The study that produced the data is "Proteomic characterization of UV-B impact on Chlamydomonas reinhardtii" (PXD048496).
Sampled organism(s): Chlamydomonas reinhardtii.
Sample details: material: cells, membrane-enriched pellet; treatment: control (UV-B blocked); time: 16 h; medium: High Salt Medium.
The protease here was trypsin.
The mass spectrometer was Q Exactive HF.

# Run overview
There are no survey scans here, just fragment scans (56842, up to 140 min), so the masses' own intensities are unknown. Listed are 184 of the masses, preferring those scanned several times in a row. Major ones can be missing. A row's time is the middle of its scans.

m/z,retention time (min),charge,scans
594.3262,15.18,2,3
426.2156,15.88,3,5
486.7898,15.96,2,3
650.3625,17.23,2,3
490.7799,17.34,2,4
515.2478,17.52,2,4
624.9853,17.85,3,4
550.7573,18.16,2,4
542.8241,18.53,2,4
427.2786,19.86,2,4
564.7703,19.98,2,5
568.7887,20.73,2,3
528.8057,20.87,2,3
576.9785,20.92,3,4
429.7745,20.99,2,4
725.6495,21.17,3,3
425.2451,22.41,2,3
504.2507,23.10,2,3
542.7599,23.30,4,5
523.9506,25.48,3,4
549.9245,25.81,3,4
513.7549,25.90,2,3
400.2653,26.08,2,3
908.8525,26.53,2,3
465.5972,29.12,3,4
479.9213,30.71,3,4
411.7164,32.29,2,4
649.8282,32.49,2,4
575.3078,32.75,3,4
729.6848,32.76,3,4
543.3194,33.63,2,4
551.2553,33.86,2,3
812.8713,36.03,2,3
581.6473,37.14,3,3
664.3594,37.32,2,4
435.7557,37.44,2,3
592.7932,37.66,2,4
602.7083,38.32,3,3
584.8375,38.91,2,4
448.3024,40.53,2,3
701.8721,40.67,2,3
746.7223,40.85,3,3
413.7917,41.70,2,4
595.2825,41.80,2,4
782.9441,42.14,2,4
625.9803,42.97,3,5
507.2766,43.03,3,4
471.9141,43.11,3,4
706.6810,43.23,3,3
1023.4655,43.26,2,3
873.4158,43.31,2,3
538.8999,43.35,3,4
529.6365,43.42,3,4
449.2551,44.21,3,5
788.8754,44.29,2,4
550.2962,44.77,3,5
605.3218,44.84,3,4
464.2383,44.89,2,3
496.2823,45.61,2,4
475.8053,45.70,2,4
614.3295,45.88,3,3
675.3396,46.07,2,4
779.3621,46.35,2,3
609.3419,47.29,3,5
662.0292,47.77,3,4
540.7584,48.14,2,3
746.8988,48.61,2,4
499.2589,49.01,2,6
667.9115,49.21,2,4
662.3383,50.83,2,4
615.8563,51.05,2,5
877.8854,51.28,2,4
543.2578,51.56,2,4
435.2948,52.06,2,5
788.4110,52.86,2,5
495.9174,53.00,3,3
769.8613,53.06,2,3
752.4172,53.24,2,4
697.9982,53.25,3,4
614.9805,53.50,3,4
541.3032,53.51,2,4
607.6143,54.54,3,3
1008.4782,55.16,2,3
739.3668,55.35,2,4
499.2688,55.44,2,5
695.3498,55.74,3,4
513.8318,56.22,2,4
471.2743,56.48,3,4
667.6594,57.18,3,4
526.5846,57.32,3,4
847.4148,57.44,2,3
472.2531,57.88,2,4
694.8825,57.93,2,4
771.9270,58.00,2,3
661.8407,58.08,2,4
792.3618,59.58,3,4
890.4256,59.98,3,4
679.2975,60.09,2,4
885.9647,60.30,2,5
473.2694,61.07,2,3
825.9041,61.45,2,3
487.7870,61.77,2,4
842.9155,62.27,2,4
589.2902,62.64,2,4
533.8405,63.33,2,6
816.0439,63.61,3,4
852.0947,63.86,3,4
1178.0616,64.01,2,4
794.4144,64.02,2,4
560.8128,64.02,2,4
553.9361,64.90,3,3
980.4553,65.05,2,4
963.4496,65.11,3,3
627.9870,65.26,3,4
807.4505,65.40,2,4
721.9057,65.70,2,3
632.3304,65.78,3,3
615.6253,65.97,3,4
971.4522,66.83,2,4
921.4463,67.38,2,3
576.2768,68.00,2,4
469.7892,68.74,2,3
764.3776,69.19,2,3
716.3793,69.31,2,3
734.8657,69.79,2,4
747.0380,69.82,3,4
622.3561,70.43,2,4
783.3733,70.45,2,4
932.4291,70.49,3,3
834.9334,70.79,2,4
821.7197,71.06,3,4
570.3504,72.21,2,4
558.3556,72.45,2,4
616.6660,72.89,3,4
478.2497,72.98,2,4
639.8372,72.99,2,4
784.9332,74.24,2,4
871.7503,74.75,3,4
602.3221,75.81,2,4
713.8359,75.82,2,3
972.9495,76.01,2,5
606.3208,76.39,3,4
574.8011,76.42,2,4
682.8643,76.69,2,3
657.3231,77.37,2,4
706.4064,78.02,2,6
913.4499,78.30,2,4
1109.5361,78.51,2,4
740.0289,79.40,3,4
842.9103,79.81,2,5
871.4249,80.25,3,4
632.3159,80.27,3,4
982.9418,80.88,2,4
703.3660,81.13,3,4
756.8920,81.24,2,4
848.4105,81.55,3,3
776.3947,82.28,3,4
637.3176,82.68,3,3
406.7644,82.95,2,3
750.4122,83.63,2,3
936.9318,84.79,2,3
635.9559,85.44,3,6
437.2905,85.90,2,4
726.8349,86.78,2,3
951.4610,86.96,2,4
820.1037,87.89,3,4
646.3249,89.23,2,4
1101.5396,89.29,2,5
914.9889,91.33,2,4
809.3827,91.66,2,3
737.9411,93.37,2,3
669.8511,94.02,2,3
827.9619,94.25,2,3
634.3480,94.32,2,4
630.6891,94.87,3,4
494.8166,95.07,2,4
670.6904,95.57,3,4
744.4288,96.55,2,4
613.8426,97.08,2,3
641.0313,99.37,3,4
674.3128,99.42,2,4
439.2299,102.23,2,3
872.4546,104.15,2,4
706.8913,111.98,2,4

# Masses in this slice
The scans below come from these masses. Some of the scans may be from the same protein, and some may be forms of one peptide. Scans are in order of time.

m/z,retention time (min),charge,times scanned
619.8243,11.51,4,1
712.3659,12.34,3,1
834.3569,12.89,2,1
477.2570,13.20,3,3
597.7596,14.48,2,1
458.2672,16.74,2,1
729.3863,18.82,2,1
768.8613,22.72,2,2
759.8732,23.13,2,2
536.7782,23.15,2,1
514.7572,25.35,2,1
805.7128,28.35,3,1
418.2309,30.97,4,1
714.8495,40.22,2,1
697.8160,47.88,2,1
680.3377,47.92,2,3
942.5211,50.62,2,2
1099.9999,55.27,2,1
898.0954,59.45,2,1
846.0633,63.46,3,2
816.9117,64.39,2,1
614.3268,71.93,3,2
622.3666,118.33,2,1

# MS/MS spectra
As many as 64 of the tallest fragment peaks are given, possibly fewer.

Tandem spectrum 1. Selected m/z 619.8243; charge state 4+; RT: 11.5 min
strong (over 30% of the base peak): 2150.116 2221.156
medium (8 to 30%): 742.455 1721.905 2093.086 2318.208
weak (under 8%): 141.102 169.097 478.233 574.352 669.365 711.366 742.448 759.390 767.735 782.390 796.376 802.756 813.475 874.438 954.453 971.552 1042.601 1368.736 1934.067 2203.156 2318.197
Best candidate: ASPAGSAGRPGAGAPLQRPATTQGGSR
Confidence: 90%
From: non-specific serine/threonine protein kinase (CHLRE_10g443300v5, Q6UPR1)
Fragment ions:
874.438  y9+
1368.736  y13+
1721.905  y18+
669.365  y21+++
2093.086  y22+
2150.116  y23+
2221.156  y24+
2318.208  y25+
2203.156  y24-H2O+
141.102  int(PA-CO)
169.097  int(PA)

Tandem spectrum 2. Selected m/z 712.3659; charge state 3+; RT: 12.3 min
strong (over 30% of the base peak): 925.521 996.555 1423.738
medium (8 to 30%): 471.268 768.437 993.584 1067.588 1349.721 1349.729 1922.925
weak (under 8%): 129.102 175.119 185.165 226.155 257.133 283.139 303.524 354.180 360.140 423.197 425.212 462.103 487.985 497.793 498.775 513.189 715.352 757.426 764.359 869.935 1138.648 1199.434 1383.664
Best candidate: LVGGAASDDPNAAAPASAKPAAGR
Confidence: 90%
From: ABC transporter, multidrug resistance associated protein (CHLRE_03g174050v5, A0A2K3DX98)
Fragment ions:
175.119  y1+
471.268  y5+
757.426  y8+
925.521  y10+
996.555  y11+
498.775  y11++
1067.588  y12+
1138.648  y13+
1349.729  y15+
1922.925  y22+
185.165  a2+
226.155  int(KP)
283.139  int(PNA)
354.180  int(PNAA)
425.212  int(PNAAA)

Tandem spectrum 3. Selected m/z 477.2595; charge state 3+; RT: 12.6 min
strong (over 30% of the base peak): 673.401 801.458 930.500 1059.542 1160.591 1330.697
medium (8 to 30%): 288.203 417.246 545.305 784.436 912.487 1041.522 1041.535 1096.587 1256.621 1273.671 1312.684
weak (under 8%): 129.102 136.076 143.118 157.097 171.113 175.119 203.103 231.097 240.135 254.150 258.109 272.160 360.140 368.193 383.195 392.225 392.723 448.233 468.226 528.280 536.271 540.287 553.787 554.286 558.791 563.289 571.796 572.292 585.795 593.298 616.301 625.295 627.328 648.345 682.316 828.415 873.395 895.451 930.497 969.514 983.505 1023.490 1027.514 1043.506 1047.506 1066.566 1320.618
Best candidate: VGLTEEQKQEIR
Confidence: 99%
From: Caltractin (P05434)
Fragment ions:
175.119  y1+
288.203  y2+
417.246  y3+
545.305  y4+
673.401  y5+
801.458  y6+
930.500  y7+
1059.542  y8+
1160.591  y9+
1273.671  y10+
1330.697  y11+
157.097  b2+
528.280  y4-NH3+
784.436  y6-NH3+
392.225  y6-H2O++
392.723  y6-NH3++
912.487  y7-H2O+
1041.535  y8-H2O+
1312.684  y11-H2O+
129.102  a2+
143.118  int(GL-CO)
171.113  int(GL)
203.103  int(TE-CO)
231.097  int(TE)
254.150  int(GLT-H2O)
258.109  int(EQ)
272.160  int(GLT)
360.140  int(TEE)

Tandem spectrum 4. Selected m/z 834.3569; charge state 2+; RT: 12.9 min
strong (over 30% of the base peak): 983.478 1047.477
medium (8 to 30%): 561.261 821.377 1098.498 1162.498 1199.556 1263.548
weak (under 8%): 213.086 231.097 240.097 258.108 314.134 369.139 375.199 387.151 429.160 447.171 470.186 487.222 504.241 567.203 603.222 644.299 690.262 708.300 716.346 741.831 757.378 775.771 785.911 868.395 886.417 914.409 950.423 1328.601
Best candidate: SSTETDPELM[Oxidation]GEAER
Confidence: 99%
From: Uncharacterized protein (CHLRE_07g315150v5, A8I686)
Fragment ions:
375.199  y3+
504.241  y4+
561.261  y5+
708.300  y6+
821.377  y7+
950.423  y8+
1047.477  y9+
1162.498  y10+
1263.548  y11+
644.299  y6-CH4SO+
757.378  y7-CH4SO+
983.478  y9-CH4SO+
1098.498  y10-CH4SO+
1199.556  y11-CH4SO+
1328.601  y12-CH4SO+
258.108  b3-H2O+
387.151  b4-H2O+
603.222  b6-H2O+
213.086  int(DP)
231.097  int(TE)
314.134  int(TDP)
447.171  int(TETD)
487.222  int(PELM[Oxidation])

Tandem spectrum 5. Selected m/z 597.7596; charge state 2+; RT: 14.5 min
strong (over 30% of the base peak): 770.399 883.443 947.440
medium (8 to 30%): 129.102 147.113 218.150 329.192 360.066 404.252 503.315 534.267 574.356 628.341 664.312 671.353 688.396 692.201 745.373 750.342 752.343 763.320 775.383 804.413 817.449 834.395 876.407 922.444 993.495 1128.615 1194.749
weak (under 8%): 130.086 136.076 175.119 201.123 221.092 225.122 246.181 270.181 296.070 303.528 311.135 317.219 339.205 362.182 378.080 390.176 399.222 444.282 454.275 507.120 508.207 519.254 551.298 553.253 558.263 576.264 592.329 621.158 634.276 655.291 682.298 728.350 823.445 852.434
Best candidate: C[Pyro-carbamidomethyl]SM[Oxidation]ENAVSVAK
Confidence: 75%
Not ruled out: another sequence or form [25%]
From: Uncharacterized protein (CHLRE_17g741450v5, A0A2K3CRS9), if the peptide is right
Fragment ions:
147.113  y1+
218.150  y2+
317.219  y3+
404.252  y4+
503.315  y5+
574.356  y6+
688.396  y7+
817.449  y8+
378.080  b3+
507.120  b4+
621.158  b5+
692.201  b6+
129.102  y1-H2O+
130.086  y1-NH3+
201.123  y2-NH3+
947.440  y9-NH3+
360.066  b3-H2O+

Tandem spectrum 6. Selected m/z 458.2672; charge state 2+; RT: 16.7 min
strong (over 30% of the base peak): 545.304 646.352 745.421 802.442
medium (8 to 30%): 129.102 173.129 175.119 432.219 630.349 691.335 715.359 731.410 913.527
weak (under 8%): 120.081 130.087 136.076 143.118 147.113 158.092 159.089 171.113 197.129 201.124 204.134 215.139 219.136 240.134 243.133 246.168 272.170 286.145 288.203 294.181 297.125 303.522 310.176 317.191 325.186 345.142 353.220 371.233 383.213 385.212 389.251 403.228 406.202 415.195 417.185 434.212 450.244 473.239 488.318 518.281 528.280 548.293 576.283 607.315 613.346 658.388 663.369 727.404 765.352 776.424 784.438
Best candidate: LGVTLQER
Confidence: 99%
From: arginine--tRNA ligase (CHLRE_03g143887v5, A0A2K3DV46)
Fragment ions:
175.119  y1+
432.219  y3+
545.304  y4+
646.352  y5+
745.421  y6+
802.442  y7+
171.113  b2+
371.233  b4+
158.092  y1-NH3+
415.195  y3-NH3+
528.280  y4-NH3+
727.404  y6-H2O+
784.438  y7-H2O+
353.220  b4-H2O+
143.118  a2+
173.129  int(VT-CO)
197.129  int(TL-H2O)
201.124  int(VT)
215.139  int(TL)

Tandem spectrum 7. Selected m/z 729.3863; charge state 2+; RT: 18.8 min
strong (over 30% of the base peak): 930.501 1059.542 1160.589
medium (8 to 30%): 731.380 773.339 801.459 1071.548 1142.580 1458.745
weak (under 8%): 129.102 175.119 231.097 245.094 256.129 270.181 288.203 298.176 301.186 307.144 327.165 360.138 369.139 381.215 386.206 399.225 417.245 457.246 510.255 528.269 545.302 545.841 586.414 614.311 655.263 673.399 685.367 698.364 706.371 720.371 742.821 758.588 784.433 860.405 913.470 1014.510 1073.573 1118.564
Against scan 3, the neutral mass is about 28.00 Da heavier. The peaks in common include that scan's y2+, y3+, y4+, y5+, y6+, y7+, y8+ and y9+.
Best candidate: [Formyl]-VGLTEEQKQEIR
Confidence: 90%
From: Caltractin (P05434)
Fragment ions:
175.119  y1+
288.203  y2+
417.245  y3+
545.302  y4+
673.399  y5+
801.459  y6+
930.501  y7+
1059.542  y8+
1160.589  y9+
298.176  b3+
399.225  b4+
528.269  b5+
913.470  b8+
784.433  y6-NH3+
1142.580  y9-H2O+
381.215  b4-H2O+
510.255  b5-H2O+
270.181  a3+
720.371  p-H2O++
231.097  int(TE)
360.138  int(TEE)
386.206  int(EQK)

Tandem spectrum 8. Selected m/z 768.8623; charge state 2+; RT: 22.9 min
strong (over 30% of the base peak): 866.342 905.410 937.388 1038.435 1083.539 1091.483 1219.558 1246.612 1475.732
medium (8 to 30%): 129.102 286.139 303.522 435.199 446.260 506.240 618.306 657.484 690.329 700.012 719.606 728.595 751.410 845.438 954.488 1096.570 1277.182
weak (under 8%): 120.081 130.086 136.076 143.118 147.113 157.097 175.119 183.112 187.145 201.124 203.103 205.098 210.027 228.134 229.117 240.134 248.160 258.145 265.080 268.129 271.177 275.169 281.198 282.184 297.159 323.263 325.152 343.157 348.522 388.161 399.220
Best candidate: GLFGAGESQDEAVEK
Confidence: 90%
From: ATPase ARSA1 (ARSA1, A8JGB0)
Fragment ions:
147.113  y1+
446.260  y4+
690.329  y6+
905.410  y8+
1219.558  y12+
1091.483  b11+
129.102  y1-H2O+
130.086  y1-NH3+
258.145  y2-H2O+
143.118  a2+
120.081  imm F
Probably mixed in: GVEVLTAAC[Carbamidomethyl]EAC[Carbamidomethyl]QK (2+), giving b2+ 157.097, y2+ 275.169, b3+ 286.139, y3+ 435.199, y4+ 506.240, y8+ 937.388, y9+ 1038.435

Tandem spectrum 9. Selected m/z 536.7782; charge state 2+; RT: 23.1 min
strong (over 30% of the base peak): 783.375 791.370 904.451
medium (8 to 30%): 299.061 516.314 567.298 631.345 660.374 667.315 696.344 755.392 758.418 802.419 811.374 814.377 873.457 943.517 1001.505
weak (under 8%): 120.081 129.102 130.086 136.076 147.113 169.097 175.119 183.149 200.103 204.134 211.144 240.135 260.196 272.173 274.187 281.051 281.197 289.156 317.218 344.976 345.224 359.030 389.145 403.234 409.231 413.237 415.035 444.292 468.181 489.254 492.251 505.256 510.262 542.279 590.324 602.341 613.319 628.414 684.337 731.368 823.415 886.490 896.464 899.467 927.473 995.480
Best candidate: APLC[Carbamidomethyl]DLEVR
Confidence: 99%
From: ATPase ARSA1 (ARSA1, A8JGB0)
Fragment ions:
175.119  y1+
274.187  y2+
403.234  y3+
516.314  y4+
631.345  y5+
791.370  y6+
904.451  y7+
1001.505  y8+
169.097  b2+
492.251  y8-H2O++
183.149  int(PL-CO)
211.144  int(PL)

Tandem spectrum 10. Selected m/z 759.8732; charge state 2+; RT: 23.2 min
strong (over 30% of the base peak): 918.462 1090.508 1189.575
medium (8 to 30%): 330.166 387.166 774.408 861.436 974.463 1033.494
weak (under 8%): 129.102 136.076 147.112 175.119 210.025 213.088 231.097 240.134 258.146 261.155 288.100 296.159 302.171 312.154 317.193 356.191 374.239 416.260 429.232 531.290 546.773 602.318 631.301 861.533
Best candidate: [Formyl]-TTVVGDGSTAADVAAR
Confidence: 85%
Not ruled out: another sequence or form [15%]
From: Uncharacterized protein (CHLRE_17g741450v5, A0A2K3CRS9)
Fragment ions:
175.119  y1+
317.193  y3+
416.260  y4+
531.290  y5+
602.318  y6+
774.408  y8+
861.436  y9+
918.462  y10+
1033.494  y11+
1090.508  y12+
1189.575  y13+
231.097  b2+
330.166  b3+
429.232  b4+
213.088  b2-H2O+
312.154  b3-H2O+
302.171  a3+

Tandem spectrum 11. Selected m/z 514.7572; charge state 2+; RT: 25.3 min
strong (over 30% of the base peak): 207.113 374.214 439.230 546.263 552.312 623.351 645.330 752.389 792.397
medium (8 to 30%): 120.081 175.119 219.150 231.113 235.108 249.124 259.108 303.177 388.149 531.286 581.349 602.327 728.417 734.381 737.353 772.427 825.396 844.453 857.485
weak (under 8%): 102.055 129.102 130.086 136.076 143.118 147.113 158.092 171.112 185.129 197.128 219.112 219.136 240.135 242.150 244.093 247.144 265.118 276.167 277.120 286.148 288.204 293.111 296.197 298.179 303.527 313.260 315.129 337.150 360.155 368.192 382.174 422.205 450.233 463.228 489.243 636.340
Best candidate: EFEALYTR
Confidence: 99%
From: arginine--tRNA ligase (CHLRE_03g143887v5, A0A2K3DV46)
Fragment ions:
175.119  y1+
276.167  y2+
439.230  y3+
552.312  y4+
623.351  y5+
752.389  y6+
450.233  y7++
277.120  b2+
158.092  y1-NH3+
422.205  y3-NH3+
303.177  y5-H2O++
734.381  y6-H2O+
368.192  y6-NH3++
259.108  b2-H2O+
388.149  b3-H2O+
102.055  a1+
249.124  a2+
120.081  imm F
136.076  imm Y
Probably mixed in: SFFVGDAAGR (2+), giving b2+ 235.108, y4+ 374.214, b3+ 382.174, y5+ 489.243, y6+ 546.263, y7+ 645.330, y8+ 792.397

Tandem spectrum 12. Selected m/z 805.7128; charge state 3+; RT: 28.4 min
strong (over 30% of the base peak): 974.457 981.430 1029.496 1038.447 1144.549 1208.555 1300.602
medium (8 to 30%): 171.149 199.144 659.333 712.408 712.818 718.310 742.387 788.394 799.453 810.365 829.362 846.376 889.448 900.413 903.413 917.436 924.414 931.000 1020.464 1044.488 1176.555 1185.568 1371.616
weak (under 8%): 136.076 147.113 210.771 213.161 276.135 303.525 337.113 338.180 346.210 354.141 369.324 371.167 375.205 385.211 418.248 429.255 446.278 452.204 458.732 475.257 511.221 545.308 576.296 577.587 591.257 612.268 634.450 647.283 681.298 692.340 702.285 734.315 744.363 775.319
Best candidate: VVAGFAENQQYGLGGNSM[Oxidation]TEAQK
Confidence: 99%
From: Uncharacterized protein (CHLRE_07g315150v5, A8I686)
Fragment ions:
147.113  y1+
346.210  y3+
475.257  y4+
576.296  y5+
810.365  y7+
924.414  y8+
981.430  y9+
1038.447  y10+
1208.555  y12+
1371.616  y13+
199.144  b2+
545.308  b6+
788.394  b8+
659.333  y6-CH4SO+
917.436  y9-CH4SO+
974.457  y10-CH4SO+
511.221  y10-NH3++
171.149  a2+
276.135  int(AGF)
371.167  int(NQQ)
375.205  int(VAGF)
136.076  imm Y

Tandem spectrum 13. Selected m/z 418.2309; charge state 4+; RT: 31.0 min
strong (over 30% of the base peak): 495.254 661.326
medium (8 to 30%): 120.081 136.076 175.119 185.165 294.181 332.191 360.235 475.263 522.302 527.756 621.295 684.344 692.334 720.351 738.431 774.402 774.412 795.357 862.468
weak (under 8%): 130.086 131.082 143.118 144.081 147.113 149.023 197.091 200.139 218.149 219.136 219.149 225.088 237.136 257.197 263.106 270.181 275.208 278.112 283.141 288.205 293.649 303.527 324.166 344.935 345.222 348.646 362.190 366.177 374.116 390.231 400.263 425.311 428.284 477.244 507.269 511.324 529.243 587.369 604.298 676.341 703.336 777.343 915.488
Best candidate: VSHVGFGLVLGEDGKR
Confidence: 99%
From: arginine--tRNA ligase (CHLRE_03g143887v5, A0A2K3DV46)
Fragment ions:
175.119  y1+
360.235  y3+
475.263  y4+
604.298  y5+
661.326  y6+
774.412  y7+
522.302  y10++
324.166  b3+
684.344  b7+
293.649  y5-H2O++
270.181  int(GLV)
120.081  imm F

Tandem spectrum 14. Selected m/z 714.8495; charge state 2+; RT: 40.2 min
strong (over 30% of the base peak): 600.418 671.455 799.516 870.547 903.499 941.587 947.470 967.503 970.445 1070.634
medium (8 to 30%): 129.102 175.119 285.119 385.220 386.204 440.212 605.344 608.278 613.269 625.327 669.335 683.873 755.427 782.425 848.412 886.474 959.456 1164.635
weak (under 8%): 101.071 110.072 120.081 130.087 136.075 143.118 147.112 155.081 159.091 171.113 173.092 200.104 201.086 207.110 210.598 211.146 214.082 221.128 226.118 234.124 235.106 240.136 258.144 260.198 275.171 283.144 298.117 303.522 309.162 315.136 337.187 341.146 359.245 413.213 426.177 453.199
Best candidate: AENFGQIM[Oxidation]YAIR
Confidence: 99%
From: PDZ domain-containing protein (CHLRE_01g031100v5, A0A2K3E6S5)
Fragment ions:
175.119  y1+
359.245  y3+
669.335  y5+
782.425  y6+
967.503  y8+
201.086  b2+
315.136  b3+
605.344  y5-CH4SO+
903.499  y8-CH4SO+
173.092  a2+
101.071  imm Q
120.081  imm F
136.075  imm Y

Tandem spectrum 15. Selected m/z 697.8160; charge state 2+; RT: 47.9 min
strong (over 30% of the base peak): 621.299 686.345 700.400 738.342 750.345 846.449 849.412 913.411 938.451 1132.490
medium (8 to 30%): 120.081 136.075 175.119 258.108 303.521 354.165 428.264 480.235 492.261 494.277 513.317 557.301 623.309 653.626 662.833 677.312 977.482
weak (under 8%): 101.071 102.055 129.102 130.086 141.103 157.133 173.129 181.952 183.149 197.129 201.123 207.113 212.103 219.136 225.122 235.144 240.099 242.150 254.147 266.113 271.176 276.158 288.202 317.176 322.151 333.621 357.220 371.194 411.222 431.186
Best candidate: [Gln->pyro-Glu]-QLEQYEEAVM[Oxidation]R
Confidence: 99%
From: Uncharacterized protein (CHLRE_01g000850v5, A8JD41)
Fragment ions:
175.119  y1+
322.151  y2+
492.261  y4+
621.299  y5+
750.345  y6+
913.411  y7+
225.122  b2+
354.165  b3+
557.301  y5-CH4SO+
686.345  y6-CH4SO+
849.412  y7-CH4SO+
207.113  b2-H2O+
197.129  a2+
371.194  int(LEQ)
101.071  imm Q
102.055  imm E
136.075  imm Y

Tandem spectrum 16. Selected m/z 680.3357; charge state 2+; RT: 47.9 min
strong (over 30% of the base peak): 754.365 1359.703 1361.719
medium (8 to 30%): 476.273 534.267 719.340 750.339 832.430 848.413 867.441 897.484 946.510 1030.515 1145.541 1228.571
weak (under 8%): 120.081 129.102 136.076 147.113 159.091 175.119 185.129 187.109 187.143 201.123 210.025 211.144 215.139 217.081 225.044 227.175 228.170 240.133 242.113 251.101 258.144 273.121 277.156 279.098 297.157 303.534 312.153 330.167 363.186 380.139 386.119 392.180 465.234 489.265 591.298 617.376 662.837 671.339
Best candidate: ITDYLYDLSEK
Confidence: 99%
From: arginine--tRNA ligase (CHLRE_03g143887v5, A0A2K3DV46)
Fragment ions:
147.113  y1+
363.186  y3+
476.273  y4+
591.298  y5+
754.365  y6+
867.441  y7+
1030.515  y8+
1145.541  y9+
215.139  b2+
330.167  b3+
129.102  y1-H2O+
258.144  y2-H2O+
1228.571  y10-H2O+
312.153  b3-H2O+
187.143  a2+
671.339  p-H2O++
392.180  int(DYL)
136.076  imm Y

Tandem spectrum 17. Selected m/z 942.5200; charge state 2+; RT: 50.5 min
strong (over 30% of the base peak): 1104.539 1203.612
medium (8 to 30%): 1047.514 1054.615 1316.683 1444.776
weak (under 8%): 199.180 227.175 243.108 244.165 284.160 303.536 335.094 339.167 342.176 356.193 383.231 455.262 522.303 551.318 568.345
Best candidate: IIVNQIVGPQQGDAYLR
Confidence: 90%
From: ATPase ARSA1 (ARSA1, A8JGB0)
Fragment ions:
522.303  y4+
1047.514  y9+
1104.539  y10+
1203.612  y11+
1316.683  y12+
227.175  b2+
568.345  b5+
551.318  b5-NH3+
199.180  a2+
243.108  int(NQ)
342.176  int(VNQ)
356.193  int(NQI)
455.262  int(IVNQ)

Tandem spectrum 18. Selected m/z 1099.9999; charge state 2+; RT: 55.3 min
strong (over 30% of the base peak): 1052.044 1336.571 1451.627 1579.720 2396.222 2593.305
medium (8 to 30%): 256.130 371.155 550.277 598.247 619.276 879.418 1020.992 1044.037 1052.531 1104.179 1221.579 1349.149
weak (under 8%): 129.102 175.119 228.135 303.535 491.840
Best candidate: unassigned

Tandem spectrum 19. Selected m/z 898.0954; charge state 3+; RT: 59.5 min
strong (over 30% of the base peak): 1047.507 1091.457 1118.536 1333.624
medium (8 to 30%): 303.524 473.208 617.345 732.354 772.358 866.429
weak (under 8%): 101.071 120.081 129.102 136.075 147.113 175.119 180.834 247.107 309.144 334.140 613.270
Best candidate: RVEEM[Oxidation]TEAELEQLASEVDADKQR
Confidence: 90%
From: Uncharacterized protein (CHLRE_01g000850v5, A8JD41)
Fragment ions:
175.119  y1+
617.345  y5+
732.354  y6+
1047.507  y9+
1118.536  y10+
1091.457  b9+
120.081  b2-NH3++
473.208  b8-NH3++
101.071  imm Q

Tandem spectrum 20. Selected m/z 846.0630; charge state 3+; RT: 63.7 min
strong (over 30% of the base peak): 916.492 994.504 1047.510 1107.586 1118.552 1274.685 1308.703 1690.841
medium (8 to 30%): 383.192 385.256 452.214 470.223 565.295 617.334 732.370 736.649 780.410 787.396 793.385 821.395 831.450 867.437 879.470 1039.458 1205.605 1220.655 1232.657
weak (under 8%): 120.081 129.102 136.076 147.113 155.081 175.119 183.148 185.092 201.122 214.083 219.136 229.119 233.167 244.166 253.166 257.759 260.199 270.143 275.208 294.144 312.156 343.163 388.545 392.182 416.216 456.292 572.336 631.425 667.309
Against scan 19, the neutral mass is about 156.10 Da lighter. Recurring here: scan 19's y1+, y5+, y6+, y9+ and y10+.
Best candidate: VEEM[Oxidation]TEAELEQLASEVDADKQR
Confidence: 90%
From: Uncharacterized protein (CHLRE_01g000850v5, A8JD41)
Fragment ions:
175.119  y1+
617.334  y5+
732.370  y6+
416.216  y7++
1047.510  y9+
1118.552  y10+
229.119  b2+
201.122  a2+

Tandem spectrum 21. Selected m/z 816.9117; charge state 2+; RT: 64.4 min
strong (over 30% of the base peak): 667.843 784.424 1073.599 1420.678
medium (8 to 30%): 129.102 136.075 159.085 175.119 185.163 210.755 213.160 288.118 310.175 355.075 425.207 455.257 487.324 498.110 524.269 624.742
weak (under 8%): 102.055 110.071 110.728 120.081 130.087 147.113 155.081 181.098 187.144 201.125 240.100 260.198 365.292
Best candidate: LVSAEGYEFIVDYK
Confidence: 90%
From: Elongin-C (CHLRE_01g061442v5, A8JCS9)
Fragment ions:
147.113  y1+
310.175  y2+
425.207  y3+
524.269  y4+
784.424  y6+
1420.678  y12+
213.160  b2+
129.102  y1-H2O+
130.087  y1-NH3+
185.163  a2+
288.118  int(SAE)
102.055  imm E
120.081  imm F
136.075  imm Y

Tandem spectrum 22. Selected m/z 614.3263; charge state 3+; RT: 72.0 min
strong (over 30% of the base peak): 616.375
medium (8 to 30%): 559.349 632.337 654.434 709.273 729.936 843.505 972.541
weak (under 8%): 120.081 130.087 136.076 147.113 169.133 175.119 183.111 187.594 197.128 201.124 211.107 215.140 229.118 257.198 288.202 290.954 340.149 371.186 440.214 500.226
Best candidate: EVELSDPVENIGATLVR
Confidence: 90%
From: Uncharacterized protein (CHLRE_17g741450v5, A0A2K3CRS9)
Fragment ions:
175.119  y1+
559.349  y5+
616.375  y6+
843.505  y8+
972.541  y9+
229.118  b2+
211.107  b2-H2O+
340.149  b3-H2O+
201.124  a2+
169.133  int(PV-CO)
197.128  int(PV)
215.140  int(TL)
440.214  int(PVEN)

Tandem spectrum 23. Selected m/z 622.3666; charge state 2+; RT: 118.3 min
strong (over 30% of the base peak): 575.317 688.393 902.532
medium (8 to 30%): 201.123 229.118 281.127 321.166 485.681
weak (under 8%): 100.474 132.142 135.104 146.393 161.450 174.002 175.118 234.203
Best candidate: DIITILESAIR
Confidence: 99%
From: Uncharacterized protein (CHLRE_17g741450v5, A0A2K3CRS9)
Fragment ions:
175.118  y1+
575.317  y5+
688.393  y6+
902.532  y8+
229.118  b2+
201.123  a2+

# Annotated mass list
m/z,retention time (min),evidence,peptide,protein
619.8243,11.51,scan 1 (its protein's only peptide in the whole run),ASPAGSAGRPGAGAPLQRPATTQGGSR,non-specific serine/threonine protein kinase (Q6UPR1) (rests on one peptide)
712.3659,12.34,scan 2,LVGGAASDDPNAAAPASAKPAAGR,"ABC transporter, multidrug resistance associated protein (A0A2K3DX98)"
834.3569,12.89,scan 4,SSTETDPELM[Oxidation]GEAER,Uncharacterized protein (A8I686)
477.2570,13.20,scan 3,VGLTEEQKQEIR,Caltractin (P05434)
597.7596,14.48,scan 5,C[Pyro-carbamidomethyl]SM[Oxidation]ENAVSVAK (uncertain),"Uncharacterized protein (A0A2K3CRS9), if the peptide is right"
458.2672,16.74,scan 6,LGVTLQER,arginine--tRNA ligase (A0A2K3DV46)
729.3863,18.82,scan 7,[Formyl]-VGLTEEQKQEIR,Caltractin (P05434)
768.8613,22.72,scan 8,GLFGAGESQDEAVEK,ARSA1
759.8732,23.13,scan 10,[Formyl]-TTVVGDGSTAADVAAR,Uncharacterized protein (A0A2K3CRS9)
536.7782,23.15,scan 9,APLC[Carbamidomethyl]DLEVR,ARSA1
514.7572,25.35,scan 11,EFEALYTR,arginine--tRNA ligase (A0A2K3DV46)
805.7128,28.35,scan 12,VVAGFAENQQYGLGGNSM[Oxidation]TEAQK,Uncharacterized protein (A8I686)
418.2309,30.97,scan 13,VSHVGFGLVLGEDGKR,arginine--tRNA ligase (A0A2K3DV46)
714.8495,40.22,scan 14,AENFGQIM[Oxidation]YAIR,PDZ domain-containing protein (A0A2K3E6S5)
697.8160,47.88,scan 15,[Gln->pyro-Glu]-QLEQYEEAVM[Oxidation]R,Uncharacterized protein (A8JD41)
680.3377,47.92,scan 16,ITDYLYDLSEK,arginine--tRNA ligase (A0A2K3DV46)
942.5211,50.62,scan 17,IIVNQIVGPQQGDAYLR,ARSA1
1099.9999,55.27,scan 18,not assigned,-
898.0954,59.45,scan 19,RVEEM[Oxidation]TEAELEQLASEVDADKQR,Uncharacterized protein (A8JD41)
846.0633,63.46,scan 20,VEEM[Oxidation]TEAELEQLASEVDADKQR,Uncharacterized protein (A8JD41)
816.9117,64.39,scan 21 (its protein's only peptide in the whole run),LVSAEGYEFIVDYK,Elongin-C (A8JCS9) (rests on one peptide)
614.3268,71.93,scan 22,EVELSDPVENIGATLVR,Uncharacterized protein (A0A2K3CRS9)
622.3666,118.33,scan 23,DIITILESAIR,Uncharacterized protein (A0A2K3CRS9)

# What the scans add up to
- Scans 4 and 12: 2 peptides of Uncharacterized protein (CHLRE_07g315150v5, A8I686). These scans cover residues 38-52 and 125-147 of its 169 residues.
- Scans 6, 11, 13 and 16: 4 peptides of arginine--tRNA ligase (CHLRE_03g143887v5, A0A2K3DV46). These scans cover residues 261-276, 380-395 and 540-550 of its 595 residues.
- Scans 8, 9 and 17: 3 peptides of ATPase ARSA1 (ARSA1, A8JGB0). These scans cover residues 301-315, 369-385 and 755-763 of its 777 residues.
- Scans 10, 22 and 23: 3 peptides of Uncharacterized protein (CHLRE_17g741450v5, A0A2K3CRS9). These scans cover residues 89-105, 262-272 and 360-375 of its 581 residues. Scan 5 may belong here too.
- Scans 15, 19 and 20: 3 peptides of Uncharacterized protein (CHLRE_01g000850v5, A8JD41). These scans cover residues 143-153 and 155-177 of its 190 residues.